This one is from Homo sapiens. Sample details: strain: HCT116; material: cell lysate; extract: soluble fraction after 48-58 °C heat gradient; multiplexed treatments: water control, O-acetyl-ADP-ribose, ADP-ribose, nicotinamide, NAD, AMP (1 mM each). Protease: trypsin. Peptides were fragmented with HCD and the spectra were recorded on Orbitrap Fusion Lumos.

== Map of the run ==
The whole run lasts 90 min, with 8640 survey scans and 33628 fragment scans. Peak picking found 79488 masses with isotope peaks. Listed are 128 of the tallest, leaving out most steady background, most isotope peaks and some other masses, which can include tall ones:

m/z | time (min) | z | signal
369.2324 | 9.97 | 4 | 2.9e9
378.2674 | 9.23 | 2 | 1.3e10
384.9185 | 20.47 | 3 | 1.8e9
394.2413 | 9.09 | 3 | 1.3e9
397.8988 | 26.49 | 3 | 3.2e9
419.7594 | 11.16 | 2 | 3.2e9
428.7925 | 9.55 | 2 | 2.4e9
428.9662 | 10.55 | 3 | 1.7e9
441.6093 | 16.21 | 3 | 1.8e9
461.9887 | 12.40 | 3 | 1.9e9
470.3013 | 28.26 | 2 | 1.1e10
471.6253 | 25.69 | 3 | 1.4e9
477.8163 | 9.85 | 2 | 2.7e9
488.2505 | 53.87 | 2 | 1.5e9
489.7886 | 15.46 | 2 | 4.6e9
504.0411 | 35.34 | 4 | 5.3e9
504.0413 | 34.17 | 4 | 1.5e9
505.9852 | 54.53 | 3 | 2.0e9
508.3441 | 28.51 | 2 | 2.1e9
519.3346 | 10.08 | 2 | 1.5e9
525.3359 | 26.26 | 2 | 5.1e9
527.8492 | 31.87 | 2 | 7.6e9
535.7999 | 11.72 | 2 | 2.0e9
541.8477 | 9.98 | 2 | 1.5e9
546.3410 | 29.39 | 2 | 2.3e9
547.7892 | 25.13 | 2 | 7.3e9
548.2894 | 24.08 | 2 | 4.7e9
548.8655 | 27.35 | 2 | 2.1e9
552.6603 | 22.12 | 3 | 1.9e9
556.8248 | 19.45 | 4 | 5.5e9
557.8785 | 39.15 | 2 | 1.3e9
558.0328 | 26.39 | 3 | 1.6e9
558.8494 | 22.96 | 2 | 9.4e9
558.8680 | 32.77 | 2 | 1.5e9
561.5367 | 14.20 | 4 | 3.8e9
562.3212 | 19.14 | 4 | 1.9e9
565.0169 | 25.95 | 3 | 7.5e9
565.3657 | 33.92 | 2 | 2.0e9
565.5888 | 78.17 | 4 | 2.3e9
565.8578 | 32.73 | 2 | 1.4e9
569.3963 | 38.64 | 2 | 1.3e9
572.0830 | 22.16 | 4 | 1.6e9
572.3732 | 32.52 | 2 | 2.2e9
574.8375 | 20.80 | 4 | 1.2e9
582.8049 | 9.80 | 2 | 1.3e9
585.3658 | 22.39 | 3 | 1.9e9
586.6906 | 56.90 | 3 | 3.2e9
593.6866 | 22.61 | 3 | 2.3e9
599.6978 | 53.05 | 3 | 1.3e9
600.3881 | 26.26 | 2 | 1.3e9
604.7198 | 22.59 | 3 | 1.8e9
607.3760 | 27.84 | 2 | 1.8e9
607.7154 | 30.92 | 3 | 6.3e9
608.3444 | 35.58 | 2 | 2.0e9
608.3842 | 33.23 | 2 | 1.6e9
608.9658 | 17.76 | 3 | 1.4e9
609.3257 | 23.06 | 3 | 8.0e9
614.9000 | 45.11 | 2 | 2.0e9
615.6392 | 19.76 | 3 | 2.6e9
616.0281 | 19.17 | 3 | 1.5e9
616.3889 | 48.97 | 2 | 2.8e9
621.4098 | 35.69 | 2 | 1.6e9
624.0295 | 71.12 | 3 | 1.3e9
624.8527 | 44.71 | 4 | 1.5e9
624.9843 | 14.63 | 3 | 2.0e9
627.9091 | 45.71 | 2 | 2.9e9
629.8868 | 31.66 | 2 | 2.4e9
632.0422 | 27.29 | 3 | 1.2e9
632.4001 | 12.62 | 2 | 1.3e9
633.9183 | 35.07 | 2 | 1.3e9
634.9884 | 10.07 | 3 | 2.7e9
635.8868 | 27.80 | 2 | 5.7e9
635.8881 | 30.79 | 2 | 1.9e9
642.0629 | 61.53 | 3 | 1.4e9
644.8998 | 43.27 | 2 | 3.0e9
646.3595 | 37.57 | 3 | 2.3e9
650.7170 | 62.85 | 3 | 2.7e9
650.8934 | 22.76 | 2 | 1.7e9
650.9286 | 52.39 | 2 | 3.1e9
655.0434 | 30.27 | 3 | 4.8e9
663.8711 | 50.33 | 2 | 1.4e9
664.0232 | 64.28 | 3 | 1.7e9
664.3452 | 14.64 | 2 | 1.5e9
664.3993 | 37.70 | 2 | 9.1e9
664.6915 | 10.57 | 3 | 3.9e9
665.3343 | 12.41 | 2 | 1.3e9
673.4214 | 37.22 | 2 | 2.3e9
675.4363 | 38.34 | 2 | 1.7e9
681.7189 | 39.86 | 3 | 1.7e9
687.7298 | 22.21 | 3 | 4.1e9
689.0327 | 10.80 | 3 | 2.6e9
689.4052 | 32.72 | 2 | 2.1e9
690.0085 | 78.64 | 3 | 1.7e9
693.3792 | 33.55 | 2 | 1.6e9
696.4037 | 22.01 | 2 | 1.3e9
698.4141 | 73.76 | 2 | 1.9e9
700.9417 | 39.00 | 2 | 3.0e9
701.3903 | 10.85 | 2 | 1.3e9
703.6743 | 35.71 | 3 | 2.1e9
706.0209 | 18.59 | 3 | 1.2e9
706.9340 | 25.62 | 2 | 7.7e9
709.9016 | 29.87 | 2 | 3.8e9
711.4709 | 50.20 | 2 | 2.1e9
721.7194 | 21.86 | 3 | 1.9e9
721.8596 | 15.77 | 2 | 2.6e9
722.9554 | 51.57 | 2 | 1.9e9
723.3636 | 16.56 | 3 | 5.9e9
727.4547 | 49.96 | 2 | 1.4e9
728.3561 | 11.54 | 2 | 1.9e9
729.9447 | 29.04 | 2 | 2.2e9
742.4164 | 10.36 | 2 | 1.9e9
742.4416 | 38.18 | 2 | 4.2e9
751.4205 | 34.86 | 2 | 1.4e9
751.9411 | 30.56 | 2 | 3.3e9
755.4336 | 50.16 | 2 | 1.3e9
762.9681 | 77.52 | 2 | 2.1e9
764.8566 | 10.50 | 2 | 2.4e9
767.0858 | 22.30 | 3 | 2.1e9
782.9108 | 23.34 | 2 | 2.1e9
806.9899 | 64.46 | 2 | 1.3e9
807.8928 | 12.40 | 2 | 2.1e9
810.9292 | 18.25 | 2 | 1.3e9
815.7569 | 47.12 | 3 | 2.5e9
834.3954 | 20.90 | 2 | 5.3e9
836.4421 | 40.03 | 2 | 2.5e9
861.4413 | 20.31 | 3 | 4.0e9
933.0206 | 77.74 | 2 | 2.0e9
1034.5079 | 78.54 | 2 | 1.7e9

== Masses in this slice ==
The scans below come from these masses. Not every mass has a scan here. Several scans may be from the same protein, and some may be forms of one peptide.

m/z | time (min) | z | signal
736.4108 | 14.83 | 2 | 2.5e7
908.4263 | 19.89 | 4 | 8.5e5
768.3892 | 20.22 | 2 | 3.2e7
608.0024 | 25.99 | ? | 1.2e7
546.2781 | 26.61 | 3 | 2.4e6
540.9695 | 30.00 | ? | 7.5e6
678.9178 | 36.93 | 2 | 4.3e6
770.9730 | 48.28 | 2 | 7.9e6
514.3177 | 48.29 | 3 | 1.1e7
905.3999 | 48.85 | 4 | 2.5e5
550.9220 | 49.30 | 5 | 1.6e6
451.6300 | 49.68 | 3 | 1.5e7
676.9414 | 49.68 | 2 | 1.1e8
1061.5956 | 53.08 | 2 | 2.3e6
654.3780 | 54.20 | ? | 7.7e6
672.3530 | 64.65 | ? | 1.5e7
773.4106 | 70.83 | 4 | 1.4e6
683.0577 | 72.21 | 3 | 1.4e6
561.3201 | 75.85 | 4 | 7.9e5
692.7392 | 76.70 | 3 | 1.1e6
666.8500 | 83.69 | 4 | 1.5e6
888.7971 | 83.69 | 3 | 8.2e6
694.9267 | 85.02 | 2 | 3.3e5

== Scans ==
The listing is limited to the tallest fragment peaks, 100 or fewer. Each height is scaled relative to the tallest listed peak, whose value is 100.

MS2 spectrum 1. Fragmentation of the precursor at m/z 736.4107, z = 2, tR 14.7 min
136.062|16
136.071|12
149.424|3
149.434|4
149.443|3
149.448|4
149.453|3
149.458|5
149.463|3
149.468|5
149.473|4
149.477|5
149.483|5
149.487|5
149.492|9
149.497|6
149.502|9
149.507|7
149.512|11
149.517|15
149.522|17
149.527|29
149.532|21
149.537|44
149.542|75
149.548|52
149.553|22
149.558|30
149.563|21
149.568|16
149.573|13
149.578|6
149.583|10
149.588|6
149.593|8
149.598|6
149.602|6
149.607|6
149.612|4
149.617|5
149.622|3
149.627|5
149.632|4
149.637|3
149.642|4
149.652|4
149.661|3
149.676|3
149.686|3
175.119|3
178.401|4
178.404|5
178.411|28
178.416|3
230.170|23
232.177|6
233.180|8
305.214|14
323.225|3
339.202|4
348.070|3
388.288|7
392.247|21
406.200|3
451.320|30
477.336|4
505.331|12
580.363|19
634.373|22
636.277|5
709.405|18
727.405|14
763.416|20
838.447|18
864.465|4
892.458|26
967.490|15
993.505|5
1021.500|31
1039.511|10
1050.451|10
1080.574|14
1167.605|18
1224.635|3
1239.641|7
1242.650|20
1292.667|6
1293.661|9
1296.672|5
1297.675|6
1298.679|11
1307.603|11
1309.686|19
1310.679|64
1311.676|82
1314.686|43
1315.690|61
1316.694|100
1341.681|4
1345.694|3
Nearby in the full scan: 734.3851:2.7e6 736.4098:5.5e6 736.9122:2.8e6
Candidate sequences:
* (tmtpro)-SLEEEEK(tmtpro) (confidence 90%)
* (tmtpro)-SIEEEEK(tmtpro) (confidence 10%)
Peak annotations (best match): {"y(1)": 451.32, "y(2)": 580.36, "y(3)": 709.41, "y(4)": 838.45, "y(5)": 967.49, "y(6)": 1080.57, "b(1)": 392.25, "b(2)": 505.33, "b(3)": 634.37, "b(4)": 763.42, "b(5)": 892.46, "b(6)": 1021.50, "a(2)": 477.34, "a(5)": 864.47, "a(6)": 993.51, "parent-H2O++": 727.41, "tag ion": 305.21}

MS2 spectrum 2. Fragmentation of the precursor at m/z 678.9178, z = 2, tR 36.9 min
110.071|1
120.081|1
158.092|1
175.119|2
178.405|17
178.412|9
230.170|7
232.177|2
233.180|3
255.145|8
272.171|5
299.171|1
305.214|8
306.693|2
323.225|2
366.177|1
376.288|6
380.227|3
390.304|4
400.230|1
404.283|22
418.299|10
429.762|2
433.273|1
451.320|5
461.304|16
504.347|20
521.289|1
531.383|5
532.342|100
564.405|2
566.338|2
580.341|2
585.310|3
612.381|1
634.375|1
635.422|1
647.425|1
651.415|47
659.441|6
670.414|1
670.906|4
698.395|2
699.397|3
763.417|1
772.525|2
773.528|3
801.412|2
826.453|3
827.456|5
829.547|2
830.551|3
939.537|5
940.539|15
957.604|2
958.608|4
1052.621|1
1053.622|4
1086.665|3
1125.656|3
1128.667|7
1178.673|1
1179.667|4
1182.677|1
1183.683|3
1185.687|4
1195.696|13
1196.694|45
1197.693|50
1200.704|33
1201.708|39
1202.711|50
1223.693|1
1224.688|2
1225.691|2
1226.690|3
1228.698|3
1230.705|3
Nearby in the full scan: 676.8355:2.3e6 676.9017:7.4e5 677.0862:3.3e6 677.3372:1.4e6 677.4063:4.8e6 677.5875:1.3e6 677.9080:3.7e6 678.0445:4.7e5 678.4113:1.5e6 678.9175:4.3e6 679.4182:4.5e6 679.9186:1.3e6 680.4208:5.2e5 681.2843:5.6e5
Candidate sequences:
* (tmtpro)-LLQLGQQPR (confidence 90%)
Peak annotations: {"y(1)": 175.12, "y(2)": 272.17, "y(3)": 400.23, "y(5)": 585.31, "y(6)": 698.40, "y(7)": 826.45, "y(8)": 939.54, "b(1)": 418.30, "b(2)": 531.38, "b(3)": 659.44, "b(4)": 772.53, "b(5)": 829.55, "b(6)": 957.60, "y(1)-NH3": 158.09, "y(2)-NH3": 255.15, "a(1)": 390.30, "tag ion": 305.21}

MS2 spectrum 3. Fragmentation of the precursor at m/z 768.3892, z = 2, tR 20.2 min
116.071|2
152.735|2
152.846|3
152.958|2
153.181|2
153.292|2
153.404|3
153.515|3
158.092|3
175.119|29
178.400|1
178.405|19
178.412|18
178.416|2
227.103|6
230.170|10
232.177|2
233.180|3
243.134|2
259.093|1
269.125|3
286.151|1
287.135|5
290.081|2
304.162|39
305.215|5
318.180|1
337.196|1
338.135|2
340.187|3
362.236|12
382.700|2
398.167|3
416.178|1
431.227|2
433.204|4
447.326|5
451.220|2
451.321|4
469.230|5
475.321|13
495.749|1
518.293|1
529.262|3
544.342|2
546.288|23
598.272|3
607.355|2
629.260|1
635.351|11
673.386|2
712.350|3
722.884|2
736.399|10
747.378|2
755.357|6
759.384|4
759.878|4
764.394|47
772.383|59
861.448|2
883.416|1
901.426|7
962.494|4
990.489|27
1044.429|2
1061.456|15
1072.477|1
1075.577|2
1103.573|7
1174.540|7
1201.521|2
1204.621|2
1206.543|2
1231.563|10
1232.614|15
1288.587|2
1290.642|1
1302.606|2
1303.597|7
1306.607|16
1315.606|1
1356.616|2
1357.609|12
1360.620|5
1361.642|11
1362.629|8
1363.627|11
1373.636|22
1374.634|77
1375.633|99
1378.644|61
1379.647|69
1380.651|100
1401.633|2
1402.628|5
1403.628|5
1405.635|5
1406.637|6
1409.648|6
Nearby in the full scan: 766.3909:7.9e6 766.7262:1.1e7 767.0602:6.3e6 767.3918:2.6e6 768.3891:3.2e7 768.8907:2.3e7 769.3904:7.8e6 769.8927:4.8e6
Candidate sequences:
* (tmtpro)-GIC(cam)EPELEER (confidence 99%)
Peak annotations: {"y(1)": 175.12, "y(2)": 304.16, "y(3)": 433.20, "y(4)": 546.29, "y(6)": 772.38, "y(7)": 901.43, "y(7)++": 451.22, "y(8)": 1061.46, "y(9)": 1174.54, "b(1)": 362.24, "b(2)": 475.32, "b(3)": 635.35, "b(4)": 764.39, "b(5)": 861.45, "b(6)": 990.49, "b(7)": 1103.57, "b(8)": 1232.61, "y(1)-NH3": 158.09, "y(2)-H2O": 286.15, "y(2)-NH3": 287.14, "y(3)-NH3": 416.18, "y(4)-NH3": 529.26, "y(6)-NH3": 755.36, "y(7)-H2O": 883.42, "y(8)-NH3": 1044.43, "a(2)": 447.33, "a(3)": 607.36, "a(4)": 736.40, "a(6)": 962.49, "a(7)": 1075.58, "a(8)": 1204.62, "parent-H2O++": 759.38, "parent-NH3++": 759.88, "internal-PEL": 340.19, "internal-EPEL": 469.23, "internal-PELEE": 598.27, "tag ion": 305.22}

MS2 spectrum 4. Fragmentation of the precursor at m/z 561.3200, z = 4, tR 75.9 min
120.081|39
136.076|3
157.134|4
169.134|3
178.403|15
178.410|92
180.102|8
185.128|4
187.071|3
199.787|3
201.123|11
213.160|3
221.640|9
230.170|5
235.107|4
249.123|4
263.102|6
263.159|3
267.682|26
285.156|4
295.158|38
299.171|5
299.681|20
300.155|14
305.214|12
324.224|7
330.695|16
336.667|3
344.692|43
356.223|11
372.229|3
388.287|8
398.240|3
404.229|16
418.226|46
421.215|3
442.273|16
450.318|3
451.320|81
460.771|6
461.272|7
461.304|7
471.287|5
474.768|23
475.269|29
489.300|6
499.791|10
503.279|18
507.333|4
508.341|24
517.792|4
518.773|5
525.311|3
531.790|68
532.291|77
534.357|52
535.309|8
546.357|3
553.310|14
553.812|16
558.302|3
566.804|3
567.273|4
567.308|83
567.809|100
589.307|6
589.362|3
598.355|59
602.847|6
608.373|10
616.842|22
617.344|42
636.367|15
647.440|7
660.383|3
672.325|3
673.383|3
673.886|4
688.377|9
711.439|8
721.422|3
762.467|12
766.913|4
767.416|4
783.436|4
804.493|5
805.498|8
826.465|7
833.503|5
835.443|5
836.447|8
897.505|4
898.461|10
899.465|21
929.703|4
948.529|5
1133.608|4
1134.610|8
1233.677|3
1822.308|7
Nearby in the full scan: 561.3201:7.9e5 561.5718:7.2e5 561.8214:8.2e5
Candidate sequences:
* (tmtpro)-HM(ox)VFLGGAVLADIM(ox)K(tmtpro) (confidence 99%)
Peak annotations: {"y(1)": 451.32, "y(2)": 598.36, "y(2)++": 299.68, "y(3)": 711.44, "y(3)++": 356.22, "y(4)": 826.47, "y(5)": 897.51, "b(1)": 442.27, "b(1)++": 221.64, "b(2)": 589.31, "b(2)++": 295.16, "b(3)": 688.38, "b(3)++": 344.69, "b(4)": 835.44, "b(4)++": 418.23, "b(5)": 948.53, "b(5)++": 474.77, "b(6)++": 503.28, "b(7)++": 531.79, "b(8)": 1133.61, "b(8)++": 567.31, "b(9)++": 616.84, "b(10)++": 673.38, "y(2)-CH4SO": 534.36, "y(2)-CH4SO++": 267.68, "y(3)-CH4SO": 647.44, "y(3)-CH4SO++": 324.22, "y(4)-CH4SO": 762.47, "y(5)-CH4SO": 833.50, "b(2)-CH4SO": 525.31, "b(8)-H2O++": 558.30, "a(3)": 660.38, "internal-LA-CO": 157.13, "internal-LA": 185.13, "internal-AD": 187.07, "internal-VL": 213.16, "internal-GGAV": 285.16, "internal-LGGA": 299.17, "internal-LAD": 300.16, "Imm-F": 120.08, "tag ion": 305.21, "b(7)++ isotope": 532.29, "b(8)++ isotope": 567.81, "b(10)++ isotope": 673.89}

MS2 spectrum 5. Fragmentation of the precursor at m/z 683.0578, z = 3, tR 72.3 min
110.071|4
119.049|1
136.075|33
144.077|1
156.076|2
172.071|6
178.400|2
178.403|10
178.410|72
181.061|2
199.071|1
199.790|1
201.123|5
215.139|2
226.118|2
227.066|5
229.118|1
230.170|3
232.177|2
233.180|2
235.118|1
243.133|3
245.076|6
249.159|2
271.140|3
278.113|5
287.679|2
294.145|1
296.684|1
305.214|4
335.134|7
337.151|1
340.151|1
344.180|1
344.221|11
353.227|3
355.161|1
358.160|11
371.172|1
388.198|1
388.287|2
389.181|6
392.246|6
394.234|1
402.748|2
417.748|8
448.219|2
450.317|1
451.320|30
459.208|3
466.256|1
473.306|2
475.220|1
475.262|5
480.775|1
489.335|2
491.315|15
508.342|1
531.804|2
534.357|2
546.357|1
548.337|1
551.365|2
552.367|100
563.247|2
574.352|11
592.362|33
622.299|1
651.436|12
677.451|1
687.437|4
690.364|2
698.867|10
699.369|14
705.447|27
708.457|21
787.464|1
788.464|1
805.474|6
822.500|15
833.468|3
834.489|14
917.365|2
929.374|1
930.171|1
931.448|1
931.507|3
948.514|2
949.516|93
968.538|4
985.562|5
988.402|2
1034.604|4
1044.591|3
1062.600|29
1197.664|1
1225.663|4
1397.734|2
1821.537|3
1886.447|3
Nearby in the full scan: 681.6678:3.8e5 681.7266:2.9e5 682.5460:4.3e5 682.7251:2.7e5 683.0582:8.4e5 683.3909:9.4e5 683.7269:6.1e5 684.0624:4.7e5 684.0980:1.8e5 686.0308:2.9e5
Candidate sequences:
* (tmtpro)-SVTLEDLYNGVTK(tmtpro) (confidence 99%)
Peak annotations: {"y(1)": 451.32, "y(2)": 552.37, "y(3)": 651.44, "y(4)": 708.46, "y(5)": 822.50, "y(6)": 985.56, "b(1)": 392.25, "b(2)": 491.32, "b(3)": 592.36, "b(4)": 705.45, "b(5)": 834.49, "b(6)": 949.52, "b(7)": 1062.60, "b(8)": 1225.66, "y(2)-H2O": 534.36, "y(5)-NH3": 805.47, "y(5)-H2O++": 402.75, "y(6)-NH3": 968.54, "b(2)-H2O": 473.31, "b(3)-H2O": 574.35, "b(4)-H2O": 687.44, "b(6)-H2O": 931.51, "b(7)-H2O": 1044.59, "a(4)": 677.45, "a(7)": 1034.60, "a(8)": 1197.66, "internal-NG-CO": 144.08, "internal-NG": 172.07, "internal-VT": 201.12, "internal-TL": 215.14, "internal-ED-H2O": 227.07, "internal-DL": 229.12, "internal-LE": 243.13, "internal-ED": 245.08, "internal-NGV": 271.14, "internal-YN": 278.11, "internal-YNG": 335.13, "internal-LED-H2O": 340.15, "internal-TLE": 344.18, "internal-LED": 358.16, "internal-LYNG": 448.22, "internal-TLED": 459.21, "Imm-Y": 136.08, "tag ion": 305.21}

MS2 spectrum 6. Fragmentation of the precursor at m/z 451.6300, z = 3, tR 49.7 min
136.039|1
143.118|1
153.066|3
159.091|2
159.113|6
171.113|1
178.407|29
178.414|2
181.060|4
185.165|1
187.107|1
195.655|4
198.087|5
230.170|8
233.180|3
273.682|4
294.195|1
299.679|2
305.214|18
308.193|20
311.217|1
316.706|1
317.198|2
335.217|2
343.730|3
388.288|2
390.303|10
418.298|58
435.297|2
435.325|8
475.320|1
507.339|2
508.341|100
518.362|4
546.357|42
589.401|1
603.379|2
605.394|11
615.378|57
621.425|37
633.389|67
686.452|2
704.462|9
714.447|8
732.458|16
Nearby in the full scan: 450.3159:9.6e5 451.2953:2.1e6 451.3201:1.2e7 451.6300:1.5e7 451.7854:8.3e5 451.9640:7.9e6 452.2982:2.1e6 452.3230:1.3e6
Candidate sequences:
* (tmtpro)-LQSVLGK(tmtpro) (confidence 95%)
Peak annotations: {"y(2)": 508.34, "y(3)": 621.43, "y(3)++": 311.22, "b(1)": 418.30, "b(2)": 546.36, "b(3)": 633.39, "b(4)": 732.46, "b(3)-H2O": 615.38, "b(4)-H2O": 714.45, "a(1)": 390.30, "a(2)": 518.36, "a(3)": 605.39, "a(4)": 704.46, "internal-LG-CO": 143.12, "internal-SV-CO": 159.11, "internal-LG": 171.11, "internal-SV": 187.11, "tag ion": 305.21}

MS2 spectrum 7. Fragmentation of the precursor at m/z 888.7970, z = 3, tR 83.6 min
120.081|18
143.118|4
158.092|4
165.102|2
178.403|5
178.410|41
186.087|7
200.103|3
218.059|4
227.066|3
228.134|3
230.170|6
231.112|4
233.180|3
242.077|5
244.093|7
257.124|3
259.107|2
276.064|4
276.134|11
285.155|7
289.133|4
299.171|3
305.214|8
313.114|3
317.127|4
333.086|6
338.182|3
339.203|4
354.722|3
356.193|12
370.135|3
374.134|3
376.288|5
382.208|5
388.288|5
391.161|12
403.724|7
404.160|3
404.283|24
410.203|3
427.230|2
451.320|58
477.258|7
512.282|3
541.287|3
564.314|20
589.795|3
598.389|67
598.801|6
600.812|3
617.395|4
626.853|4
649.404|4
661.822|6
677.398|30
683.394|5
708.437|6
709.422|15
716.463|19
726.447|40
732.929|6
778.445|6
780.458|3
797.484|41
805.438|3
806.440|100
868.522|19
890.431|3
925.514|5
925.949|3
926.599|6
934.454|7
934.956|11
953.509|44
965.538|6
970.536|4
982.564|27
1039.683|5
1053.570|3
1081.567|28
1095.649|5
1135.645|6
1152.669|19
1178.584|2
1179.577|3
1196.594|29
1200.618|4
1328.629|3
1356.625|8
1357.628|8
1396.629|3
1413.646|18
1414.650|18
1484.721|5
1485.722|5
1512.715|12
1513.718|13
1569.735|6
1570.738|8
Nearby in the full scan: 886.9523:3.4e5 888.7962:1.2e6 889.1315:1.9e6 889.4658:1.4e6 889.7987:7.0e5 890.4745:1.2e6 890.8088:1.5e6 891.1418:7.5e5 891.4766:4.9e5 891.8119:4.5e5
Candidate sequences:
* (tmtpro)-VC(cam)LEFQDC(cam)GVGLNAAQFK(tmtpro) (confidence 99%)
Peak annotations: {"y(1)": 451.32, "y(2)": 598.39, "y(3)": 726.45, "y(4)": 797.48, "y(5)": 868.52, "y(6)": 982.56, "y(7)": 1095.65, "y(8)": 1152.67, "b(1)": 404.28, "b(2)": 564.31, "b(3)": 677.40, "b(4)": 806.44, "b(5)": 953.51, "b(6)": 1081.57, "b(7)": 1196.59, "b(8)": 1356.63, "b(9)": 1413.65, "b(10)": 1512.72, "b(11)": 1569.74, "y(3)-H2O": 708.44, "y(3)-NH3": 709.42, "y(4)-NH3": 780.46, "y(6)-NH3": 965.54, "y(8)-NH3": 1135.65, "b(7)-H2O": 1178.58, "b(7)-NH3": 1179.58, "b(9)-NH3": 1396.63, "a(1)": 376.29, "a(3)": 649.40, "a(4)": 778.45, "a(5)": 925.51, "a(6)": 1053.57, "a(8)": 1328.63, "a(10)": 1484.72, "internal-NA-CO": 158.09, "internal-NA": 186.09, "internal-AQ": 200.10, "internal-C(cam)G": 218.06, "internal-LN": 228.13, "internal-QD": 244.09, "internal-NAA": 257.12, "internal-DC(cam)": 276.06, "internal-FQ": 276.13, "internal-GLN": 285.16, "internal-LNA": 299.17, "internal-C(cam)GV": 317.13, "internal-DC(cam)G": 333.09, "internal-GLNA": 356.19, "internal-FQD": 391.16, "Imm-F": 120.08, "tag ion": 305.21, "b(8) isotope": 1357.63, "b(9) isotope": 1414.65, "a(10) isotope": 1485.72, "b(10) isotope": 1513.72, "b(11) isotope": 1570.74}

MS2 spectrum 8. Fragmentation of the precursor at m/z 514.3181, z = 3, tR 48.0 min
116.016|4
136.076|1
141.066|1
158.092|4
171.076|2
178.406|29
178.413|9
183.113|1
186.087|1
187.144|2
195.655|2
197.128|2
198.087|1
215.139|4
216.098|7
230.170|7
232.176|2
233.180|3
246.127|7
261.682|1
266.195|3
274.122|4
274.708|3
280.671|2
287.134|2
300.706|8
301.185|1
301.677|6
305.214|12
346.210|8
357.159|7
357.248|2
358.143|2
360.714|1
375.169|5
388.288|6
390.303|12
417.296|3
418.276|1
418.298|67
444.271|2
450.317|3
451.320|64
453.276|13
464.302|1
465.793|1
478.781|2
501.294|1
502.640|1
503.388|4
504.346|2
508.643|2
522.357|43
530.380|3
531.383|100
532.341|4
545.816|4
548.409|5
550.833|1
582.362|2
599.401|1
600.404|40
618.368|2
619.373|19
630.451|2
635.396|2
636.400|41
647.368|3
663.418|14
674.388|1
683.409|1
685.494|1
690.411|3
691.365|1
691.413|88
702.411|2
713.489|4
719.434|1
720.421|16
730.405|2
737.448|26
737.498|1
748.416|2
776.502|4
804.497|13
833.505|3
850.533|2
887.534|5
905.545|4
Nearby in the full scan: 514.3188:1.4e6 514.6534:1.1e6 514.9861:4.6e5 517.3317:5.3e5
Candidate sequences:
* (tmtpro)-IIC(cam)ITNAK(tmtpro) (confidence 99%)
Peak annotations: {"y(1)": 451.32, "y(2)": 522.36, "y(2)++": 261.68, "y(3)": 636.40, "y(4)": 737.45, "y(5)": 850.53, "b(1)": 418.30, "b(2)": 531.38, "b(3)": 691.41, "b(4)": 804.50, "b(5)": 905.55, "y(2)-H2O": 504.35, "y(3)-NH3": 619.37, "y(4)-H2O": 719.43, "y(4)-NH3": 720.42, "y(4)-NH3++": 360.71, "y(5)-NH3": 833.51, "b(5)-H2O": 887.53, "a(1)": 390.30, "a(2)": 503.39, "a(3)": 663.42, "a(4)": 776.50, "parent-NH3+++": 508.64, "internal-NA-CO": 158.09, "internal-NA": 186.09, "internal-IT-CO": 187.14, "internal-IT-H2O": 197.13, "internal-TN-H2O": 198.09, "internal-IT": 215.14, "internal-TN": 216.10, "internal-IC(cam)-CO": 246.13, "internal-IC(cam)": 274.12, "internal-TNA": 287.13, "internal-C(cam)IT-H2O": 357.16, "internal-C(cam)IT": 375.17, "tag ion": 305.21}

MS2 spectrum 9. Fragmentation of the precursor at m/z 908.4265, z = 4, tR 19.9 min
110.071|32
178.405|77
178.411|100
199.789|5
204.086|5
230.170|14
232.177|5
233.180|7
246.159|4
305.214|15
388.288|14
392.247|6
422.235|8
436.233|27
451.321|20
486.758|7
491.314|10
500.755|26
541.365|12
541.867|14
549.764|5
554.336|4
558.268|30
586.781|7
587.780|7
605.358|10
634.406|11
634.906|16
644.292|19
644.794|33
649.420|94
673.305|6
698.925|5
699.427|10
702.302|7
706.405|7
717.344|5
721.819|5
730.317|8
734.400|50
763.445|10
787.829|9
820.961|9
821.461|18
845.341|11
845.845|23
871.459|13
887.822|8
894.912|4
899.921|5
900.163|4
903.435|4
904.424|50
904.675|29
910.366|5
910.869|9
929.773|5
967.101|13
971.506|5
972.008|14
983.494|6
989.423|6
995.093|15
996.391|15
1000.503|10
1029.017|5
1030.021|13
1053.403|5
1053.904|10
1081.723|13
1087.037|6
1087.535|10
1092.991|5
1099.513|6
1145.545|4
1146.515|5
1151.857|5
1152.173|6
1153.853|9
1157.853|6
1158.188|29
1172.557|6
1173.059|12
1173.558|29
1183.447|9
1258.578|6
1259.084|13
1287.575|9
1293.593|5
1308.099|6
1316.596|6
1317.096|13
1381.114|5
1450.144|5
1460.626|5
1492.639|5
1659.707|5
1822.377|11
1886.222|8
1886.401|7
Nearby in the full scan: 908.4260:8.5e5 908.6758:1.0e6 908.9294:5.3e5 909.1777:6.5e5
Candidate sequences:
* (tmtpro)-SVNEHEDGDGDDDEGDDEEWK(tmtpro)PTK(tmtpro) (confidence 99%)
Peak annotations: {"y(1)": 451.32, "y(3)": 649.42, "y(4)": 1081.72, "y(4)++": 541.37, "y(5)++": 634.41, "y(6)++": 698.93, "y(7)++": 763.45, "y(8)++": 820.96, "y(11)++": 971.51, "y(12)++": 1029.02, "y(17)++": 1258.58, "b(1)": 392.25, "b(2)": 491.31, "b(3)": 605.36, "b(4)": 734.40, "b(5)": 871.46, "b(5)++": 436.23, "b(6)": 1000.50, "b(6)++": 500.76, "b(7)++": 558.27, "b(8)": 1172.56, "b(8)++": 586.78, "b(9)": 1287.58, "b(9)++": 644.29, "b(11)++": 730.32, "b(12)++": 787.83, "b(13)++": 845.34, "b(17)++": 1053.40, "a(4)": 706.41, "Imm-H": 110.07, "tag ion": 305.21, "y(4)++ isotope": 541.87, "y(5)++ isotope": 634.91, "b(17)++ isotope": 1053.90, "y(17)++ isotope": 1259.08}

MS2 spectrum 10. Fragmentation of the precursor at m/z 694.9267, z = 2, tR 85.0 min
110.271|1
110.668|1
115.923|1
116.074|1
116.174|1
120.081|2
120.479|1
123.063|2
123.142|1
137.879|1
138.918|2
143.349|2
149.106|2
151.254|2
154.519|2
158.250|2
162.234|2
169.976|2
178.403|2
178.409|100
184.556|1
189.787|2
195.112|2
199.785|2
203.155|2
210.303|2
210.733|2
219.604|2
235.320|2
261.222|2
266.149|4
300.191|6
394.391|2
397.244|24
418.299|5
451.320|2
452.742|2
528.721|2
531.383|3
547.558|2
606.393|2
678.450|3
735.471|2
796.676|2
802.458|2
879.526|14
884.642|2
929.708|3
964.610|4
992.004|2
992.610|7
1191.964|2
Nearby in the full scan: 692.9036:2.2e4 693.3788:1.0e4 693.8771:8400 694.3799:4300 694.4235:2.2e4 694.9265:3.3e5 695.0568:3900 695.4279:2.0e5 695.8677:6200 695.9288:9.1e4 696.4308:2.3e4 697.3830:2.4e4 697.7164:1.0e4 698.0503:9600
Candidate sequences:
* (tmtpro)-LLFGSGLPPAL (confidence 99%)
Peak annotations: {"y(3)": 300.19, "y(4)": 397.24, "b(1)": 418.30, "b(2)": 531.38, "b(3)": 678.45, "b(4)": 735.47, "b(6)": 879.53, "b(7)": 992.61, "a(7)": 964.61, "internal-PPA": 266.15, "Imm-F": 120.08}

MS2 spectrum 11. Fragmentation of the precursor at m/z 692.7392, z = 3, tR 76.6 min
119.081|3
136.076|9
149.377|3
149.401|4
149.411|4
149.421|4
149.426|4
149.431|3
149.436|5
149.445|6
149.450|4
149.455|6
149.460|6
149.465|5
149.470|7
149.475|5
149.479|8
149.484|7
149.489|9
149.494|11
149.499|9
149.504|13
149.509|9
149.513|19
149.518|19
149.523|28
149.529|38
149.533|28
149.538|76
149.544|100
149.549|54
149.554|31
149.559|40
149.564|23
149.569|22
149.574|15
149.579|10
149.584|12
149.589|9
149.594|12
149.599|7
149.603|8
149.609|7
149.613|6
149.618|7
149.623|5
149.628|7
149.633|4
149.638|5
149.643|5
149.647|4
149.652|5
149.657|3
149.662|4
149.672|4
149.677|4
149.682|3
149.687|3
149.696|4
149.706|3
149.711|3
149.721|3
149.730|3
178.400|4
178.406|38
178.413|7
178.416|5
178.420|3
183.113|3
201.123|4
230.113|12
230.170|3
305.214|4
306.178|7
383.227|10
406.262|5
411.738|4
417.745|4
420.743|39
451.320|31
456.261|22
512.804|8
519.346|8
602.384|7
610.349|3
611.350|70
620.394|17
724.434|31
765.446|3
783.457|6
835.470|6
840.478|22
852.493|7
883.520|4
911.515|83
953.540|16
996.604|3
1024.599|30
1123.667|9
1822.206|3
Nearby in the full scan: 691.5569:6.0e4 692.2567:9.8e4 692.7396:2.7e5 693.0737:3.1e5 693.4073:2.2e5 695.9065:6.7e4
Candidate sequences:
* (tmtpro)-TLTYGALVTQLC(cam)K(tmtpro) (confidence 99%)
Peak annotations: {"y(1)": 451.32, "y(2)": 611.35, "y(2)++": 306.18, "y(3)": 724.43, "y(4)": 852.49, "y(5)": 953.54, "b(1)": 406.26, "b(2)": 519.35, "b(3)": 620.39, "b(4)": 783.46, "b(5)": 840.48, "b(6)": 911.52, "b(7)": 1024.60, "b(8)": 1123.67, "y(4)-NH3": 835.47, "y(8)-NH3++": 610.35, "b(3)-H2O": 602.38, "b(4)-H2O": 765.45, "a(6)": 883.52, "a(7)": 996.60, "Imm-Y": 136.08, "tag ion": 305.21}

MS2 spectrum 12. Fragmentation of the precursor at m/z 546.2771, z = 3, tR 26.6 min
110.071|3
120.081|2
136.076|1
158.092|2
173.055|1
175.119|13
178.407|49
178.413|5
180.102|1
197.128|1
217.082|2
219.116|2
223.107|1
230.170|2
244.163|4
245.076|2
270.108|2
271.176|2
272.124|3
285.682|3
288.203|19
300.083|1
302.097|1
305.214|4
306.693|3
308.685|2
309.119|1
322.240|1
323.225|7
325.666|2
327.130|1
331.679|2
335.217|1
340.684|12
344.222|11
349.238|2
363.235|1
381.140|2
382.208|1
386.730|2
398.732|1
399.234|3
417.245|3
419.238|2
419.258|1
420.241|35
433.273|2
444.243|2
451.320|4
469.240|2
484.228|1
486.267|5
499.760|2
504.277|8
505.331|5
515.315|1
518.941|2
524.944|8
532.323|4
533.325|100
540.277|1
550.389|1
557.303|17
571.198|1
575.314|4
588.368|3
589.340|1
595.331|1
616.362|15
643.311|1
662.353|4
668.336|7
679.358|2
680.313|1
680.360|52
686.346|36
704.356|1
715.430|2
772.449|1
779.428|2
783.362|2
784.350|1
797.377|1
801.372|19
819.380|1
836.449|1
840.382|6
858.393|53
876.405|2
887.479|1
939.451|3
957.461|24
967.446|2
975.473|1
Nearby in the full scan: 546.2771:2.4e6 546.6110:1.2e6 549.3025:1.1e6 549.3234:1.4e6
Candidate sequences: none found

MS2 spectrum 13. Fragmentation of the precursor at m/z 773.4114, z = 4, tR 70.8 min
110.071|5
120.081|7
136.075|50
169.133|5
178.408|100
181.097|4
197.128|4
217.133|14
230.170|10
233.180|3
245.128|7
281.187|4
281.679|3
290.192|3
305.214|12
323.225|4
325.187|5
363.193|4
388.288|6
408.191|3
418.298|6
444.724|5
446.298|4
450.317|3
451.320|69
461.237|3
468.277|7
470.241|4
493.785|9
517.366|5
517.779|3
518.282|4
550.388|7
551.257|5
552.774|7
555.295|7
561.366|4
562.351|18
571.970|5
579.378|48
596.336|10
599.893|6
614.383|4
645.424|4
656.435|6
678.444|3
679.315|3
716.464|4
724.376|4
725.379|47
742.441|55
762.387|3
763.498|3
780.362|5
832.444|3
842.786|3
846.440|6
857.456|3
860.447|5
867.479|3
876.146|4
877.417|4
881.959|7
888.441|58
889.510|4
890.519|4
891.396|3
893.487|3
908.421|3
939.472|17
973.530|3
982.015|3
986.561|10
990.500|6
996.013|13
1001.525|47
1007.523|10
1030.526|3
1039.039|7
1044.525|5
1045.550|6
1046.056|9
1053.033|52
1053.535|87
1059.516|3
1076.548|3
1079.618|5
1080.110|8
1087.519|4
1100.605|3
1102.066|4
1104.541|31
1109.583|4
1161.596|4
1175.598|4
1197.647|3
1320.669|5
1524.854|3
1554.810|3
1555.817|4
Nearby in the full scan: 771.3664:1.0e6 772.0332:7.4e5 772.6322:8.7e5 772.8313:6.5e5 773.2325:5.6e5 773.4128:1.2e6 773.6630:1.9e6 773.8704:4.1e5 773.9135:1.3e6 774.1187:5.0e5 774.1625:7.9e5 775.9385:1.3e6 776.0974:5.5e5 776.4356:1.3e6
Candidate sequences:
* (tmtpro)-YQEYIPVQTGAHADLNPFYQK(tmtpro) (confidence 99%)
Peak annotations: {"y(1)": 451.32, "y(2)": 579.38, "y(2)++": 290.19, "y(3)": 742.44, "y(4)": 889.51, "y(5)": 986.56, "y(5)++": 493.79, "y(6)": 1100.61, "y(16)++": 1045.55, "b(1)": 468.28, "b(2)": 596.34, "b(3)": 725.38, "b(4)": 888.44, "b(5)": 1001.53, "b(7)": 1197.65, "b(11)": 1554.81, "b(12)++": 846.44, "b(13)++": 881.96, "b(14)++": 939.47, "b(15)++": 996.01, "b(16)++": 1053.03, "y(2)-H2O": 561.37, "y(2)-NH3": 562.35, "y(2)-NH3++": 281.68, "b(16)-NH3++": 1044.53, "a(4)": 860.45, "a(5)": 973.53, "internal-PV-CO": 169.13, "internal-PV": 197.13, "internal-PF-CO": 217.13, "internal-PF": 245.13, "internal-PVQ": 325.19, "internal-PFY": 408.19, "Imm-H": 110.07, "Imm-F": 120.08, "Imm-Y": 136.08, "tag ion": 305.21, "y(4) isotope": 890.52, "y(16)++ isotope": 1046.06, "b(16)++ isotope": 1053.54, "b(11) isotope": 1555.82}

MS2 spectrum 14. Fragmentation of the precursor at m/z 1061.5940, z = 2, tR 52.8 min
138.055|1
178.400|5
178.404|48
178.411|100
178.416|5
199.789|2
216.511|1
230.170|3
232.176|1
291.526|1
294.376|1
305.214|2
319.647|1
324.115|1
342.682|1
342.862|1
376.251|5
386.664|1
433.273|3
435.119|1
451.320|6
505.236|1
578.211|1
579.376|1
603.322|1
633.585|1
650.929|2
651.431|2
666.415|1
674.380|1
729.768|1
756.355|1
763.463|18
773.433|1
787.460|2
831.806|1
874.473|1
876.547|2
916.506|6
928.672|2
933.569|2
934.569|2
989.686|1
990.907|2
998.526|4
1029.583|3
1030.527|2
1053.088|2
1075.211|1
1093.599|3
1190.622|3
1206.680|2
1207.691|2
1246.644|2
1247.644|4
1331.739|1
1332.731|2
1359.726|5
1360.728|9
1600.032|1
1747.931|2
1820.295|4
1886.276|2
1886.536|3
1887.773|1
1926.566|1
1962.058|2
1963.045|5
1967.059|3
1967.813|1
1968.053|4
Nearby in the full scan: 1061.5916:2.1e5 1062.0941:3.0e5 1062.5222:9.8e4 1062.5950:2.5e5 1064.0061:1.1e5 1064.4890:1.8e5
Candidate sequences:
* (tmtpro)-AGPGSLELC(cam)GLPSQK(tmtpro) (confidence 99%)
Peak annotations: {"y(1)": 451.32, "y(2)": 579.38, "y(3)": 666.42, "y(4)": 763.46, "y(5)": 876.55, "y(6)": 933.57, "y(7)": 1093.60, "y(8)": 1206.68, "b(1)": 376.25, "b(2)": 433.27, "b(5)": 674.38, "b(6)": 787.46, "b(7)": 916.51, "b(8)": 1029.58, "b(10)": 1246.64, "b(11)": 1359.73, "a(11)": 1331.74, "parent-NH3++": 1053.09, "tag ion": 305.21, "y(6) isotope": 934.57, "y(8) isotope": 1207.69, "b(11) isotope": 1360.73}

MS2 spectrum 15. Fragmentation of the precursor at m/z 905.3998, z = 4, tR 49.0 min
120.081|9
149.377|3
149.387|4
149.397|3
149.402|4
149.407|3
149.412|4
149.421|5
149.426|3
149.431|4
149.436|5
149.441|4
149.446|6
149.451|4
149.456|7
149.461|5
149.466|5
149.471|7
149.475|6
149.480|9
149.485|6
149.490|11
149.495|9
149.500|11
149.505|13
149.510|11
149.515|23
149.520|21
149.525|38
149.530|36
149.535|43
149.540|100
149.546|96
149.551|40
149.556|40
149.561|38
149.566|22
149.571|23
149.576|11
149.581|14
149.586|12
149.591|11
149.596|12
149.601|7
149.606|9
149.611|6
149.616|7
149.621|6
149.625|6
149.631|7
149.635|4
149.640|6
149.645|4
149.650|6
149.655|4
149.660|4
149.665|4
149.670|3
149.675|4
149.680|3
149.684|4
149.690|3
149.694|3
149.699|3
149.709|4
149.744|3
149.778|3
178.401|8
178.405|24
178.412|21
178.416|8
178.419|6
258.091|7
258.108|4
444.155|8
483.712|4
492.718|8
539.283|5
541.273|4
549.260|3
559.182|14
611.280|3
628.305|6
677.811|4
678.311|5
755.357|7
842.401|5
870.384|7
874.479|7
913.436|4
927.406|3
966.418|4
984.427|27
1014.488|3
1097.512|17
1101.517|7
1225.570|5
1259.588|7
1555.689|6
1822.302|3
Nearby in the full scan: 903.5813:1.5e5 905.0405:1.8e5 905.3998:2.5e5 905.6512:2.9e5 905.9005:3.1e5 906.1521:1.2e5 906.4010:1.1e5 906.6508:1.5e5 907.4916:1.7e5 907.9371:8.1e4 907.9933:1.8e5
Candidate sequences:
* (tmtpro)-SM(ox)SEDGGLQESNPC(cam)ADDFVSASTADVSHTNLG (confidence 90%)
Peak annotations: {"y(5)": 541.27, "y(6)": 628.31, "y(8)": 842.40, "y(9)": 913.44, "y(10)": 1014.49, "y(11)": 1101.52, "y(13)": 1259.59, "b(2)": 539.28, "b(4)": 755.36, "b(5)": 870.38, "b(6)": 927.41, "b(7)": 984.43, "b(8)": 1097.51, "b(9)": 1225.57, "b(12)": 1555.69, "y(6)-NH3": 611.28, "b(7)-H2O": 966.42, "Imm-F": 120.08}

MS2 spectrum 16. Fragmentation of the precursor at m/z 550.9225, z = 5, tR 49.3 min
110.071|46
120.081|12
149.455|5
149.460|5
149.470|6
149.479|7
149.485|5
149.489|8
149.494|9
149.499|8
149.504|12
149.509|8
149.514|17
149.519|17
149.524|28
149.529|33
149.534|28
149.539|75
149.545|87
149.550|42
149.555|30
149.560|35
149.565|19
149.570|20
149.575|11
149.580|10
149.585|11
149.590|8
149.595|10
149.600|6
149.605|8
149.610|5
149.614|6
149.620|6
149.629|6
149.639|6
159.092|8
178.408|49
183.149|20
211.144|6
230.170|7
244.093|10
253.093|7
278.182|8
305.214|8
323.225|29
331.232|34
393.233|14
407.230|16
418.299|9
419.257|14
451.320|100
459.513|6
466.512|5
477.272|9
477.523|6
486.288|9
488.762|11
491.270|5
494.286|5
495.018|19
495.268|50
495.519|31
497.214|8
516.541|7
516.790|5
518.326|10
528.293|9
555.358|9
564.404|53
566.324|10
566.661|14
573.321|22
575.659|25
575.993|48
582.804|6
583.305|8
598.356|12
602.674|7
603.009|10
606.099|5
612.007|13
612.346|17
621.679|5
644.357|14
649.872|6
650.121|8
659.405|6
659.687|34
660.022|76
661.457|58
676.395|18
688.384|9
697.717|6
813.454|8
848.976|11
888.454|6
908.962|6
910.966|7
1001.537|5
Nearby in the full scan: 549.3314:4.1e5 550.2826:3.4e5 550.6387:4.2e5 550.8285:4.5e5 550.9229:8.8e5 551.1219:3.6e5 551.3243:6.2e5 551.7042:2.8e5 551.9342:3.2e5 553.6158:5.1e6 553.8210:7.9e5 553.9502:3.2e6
Candidate sequences: not identified

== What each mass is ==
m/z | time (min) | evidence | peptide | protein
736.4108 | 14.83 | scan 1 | (tmtpro)-SLEEEEK(tmtpro) | DHX29 (or a close relative)
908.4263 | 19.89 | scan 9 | (tmtpro)-SVNEHEDGDGDDDEGDDEEWK(tmtpro)PTK(tmtpro) | KIF4A
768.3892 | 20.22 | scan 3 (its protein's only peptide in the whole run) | (tmtpro)-GIC(cam)EPELEER | N4BP1 (rests on one peptide)
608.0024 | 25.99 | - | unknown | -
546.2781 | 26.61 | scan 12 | unknown | -
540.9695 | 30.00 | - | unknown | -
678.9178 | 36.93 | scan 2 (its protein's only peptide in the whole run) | (tmtpro)-LLQLGQQPR | PKP3 (rests on one peptide)
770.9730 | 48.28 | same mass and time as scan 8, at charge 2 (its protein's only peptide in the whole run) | (tmtpro)-IIC(cam)ITNAK(tmtpro) | INTS13 (rests on one peptide)
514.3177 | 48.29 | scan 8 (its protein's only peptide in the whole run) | (tmtpro)-IIC(cam)ITNAK(tmtpro) | INTS13 (rests on one peptide)
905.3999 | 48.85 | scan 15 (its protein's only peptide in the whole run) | (tmtpro)-SM(ox)SEDGGLQESNPC(cam)ADDFVSASTADVSHTNLG | AVL9 (rests on one peptide)
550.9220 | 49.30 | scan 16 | unknown | -
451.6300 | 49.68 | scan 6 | (tmtpro)-LQSVLGK(tmtpro) | DCTN2
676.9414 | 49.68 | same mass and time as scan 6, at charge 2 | (tmtpro)-LQSVLGK(tmtpro) | DCTN2
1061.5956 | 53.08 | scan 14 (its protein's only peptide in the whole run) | (tmtpro)-AGPGSLELC(cam)GLPSQK(tmtpro) | RRP1B (rests on one peptide)
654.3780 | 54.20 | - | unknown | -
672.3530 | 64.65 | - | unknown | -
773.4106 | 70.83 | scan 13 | (tmtpro)-YQEYIPVQTGAHADLNPFYQK(tmtpro) | DHX29
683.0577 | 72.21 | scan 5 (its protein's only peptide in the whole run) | (tmtpro)-SVTLEDLYNGVTK(tmtpro) | DNAJA4 (rests on one peptide)
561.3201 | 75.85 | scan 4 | (tmtpro)-HM(ox)VFLGGAVLADIM(ox)K(tmtpro) | ACTR2
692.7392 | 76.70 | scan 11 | (tmtpro)-TLTYGALVTQLC(cam)K(tmtpro) | TRAPPC3
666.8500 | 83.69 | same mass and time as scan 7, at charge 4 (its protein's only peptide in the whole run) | (tmtpro)-VC(cam)LEFQDC(cam)GVGLNAAQFK(tmtpro) | RPP14 (rests on one peptide)
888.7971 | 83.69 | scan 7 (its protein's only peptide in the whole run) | (tmtpro)-VC(cam)LEFQDC(cam)GVGLNAAQFK(tmtpro) | RPP14 (rests on one peptide)
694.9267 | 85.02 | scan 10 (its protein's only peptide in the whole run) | (tmtpro)-LLFGSGLPPAL | PSMG2 (rests on one peptide)

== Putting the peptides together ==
- Scans 1 and 13: 2 peptides of ATP-dependent RNA helicase DHX29 (DHX29, Q7Z478). These scans cover residues 251-257 and 808-828 of its 1369 residues. 1 of the peptides could also come from a close relative.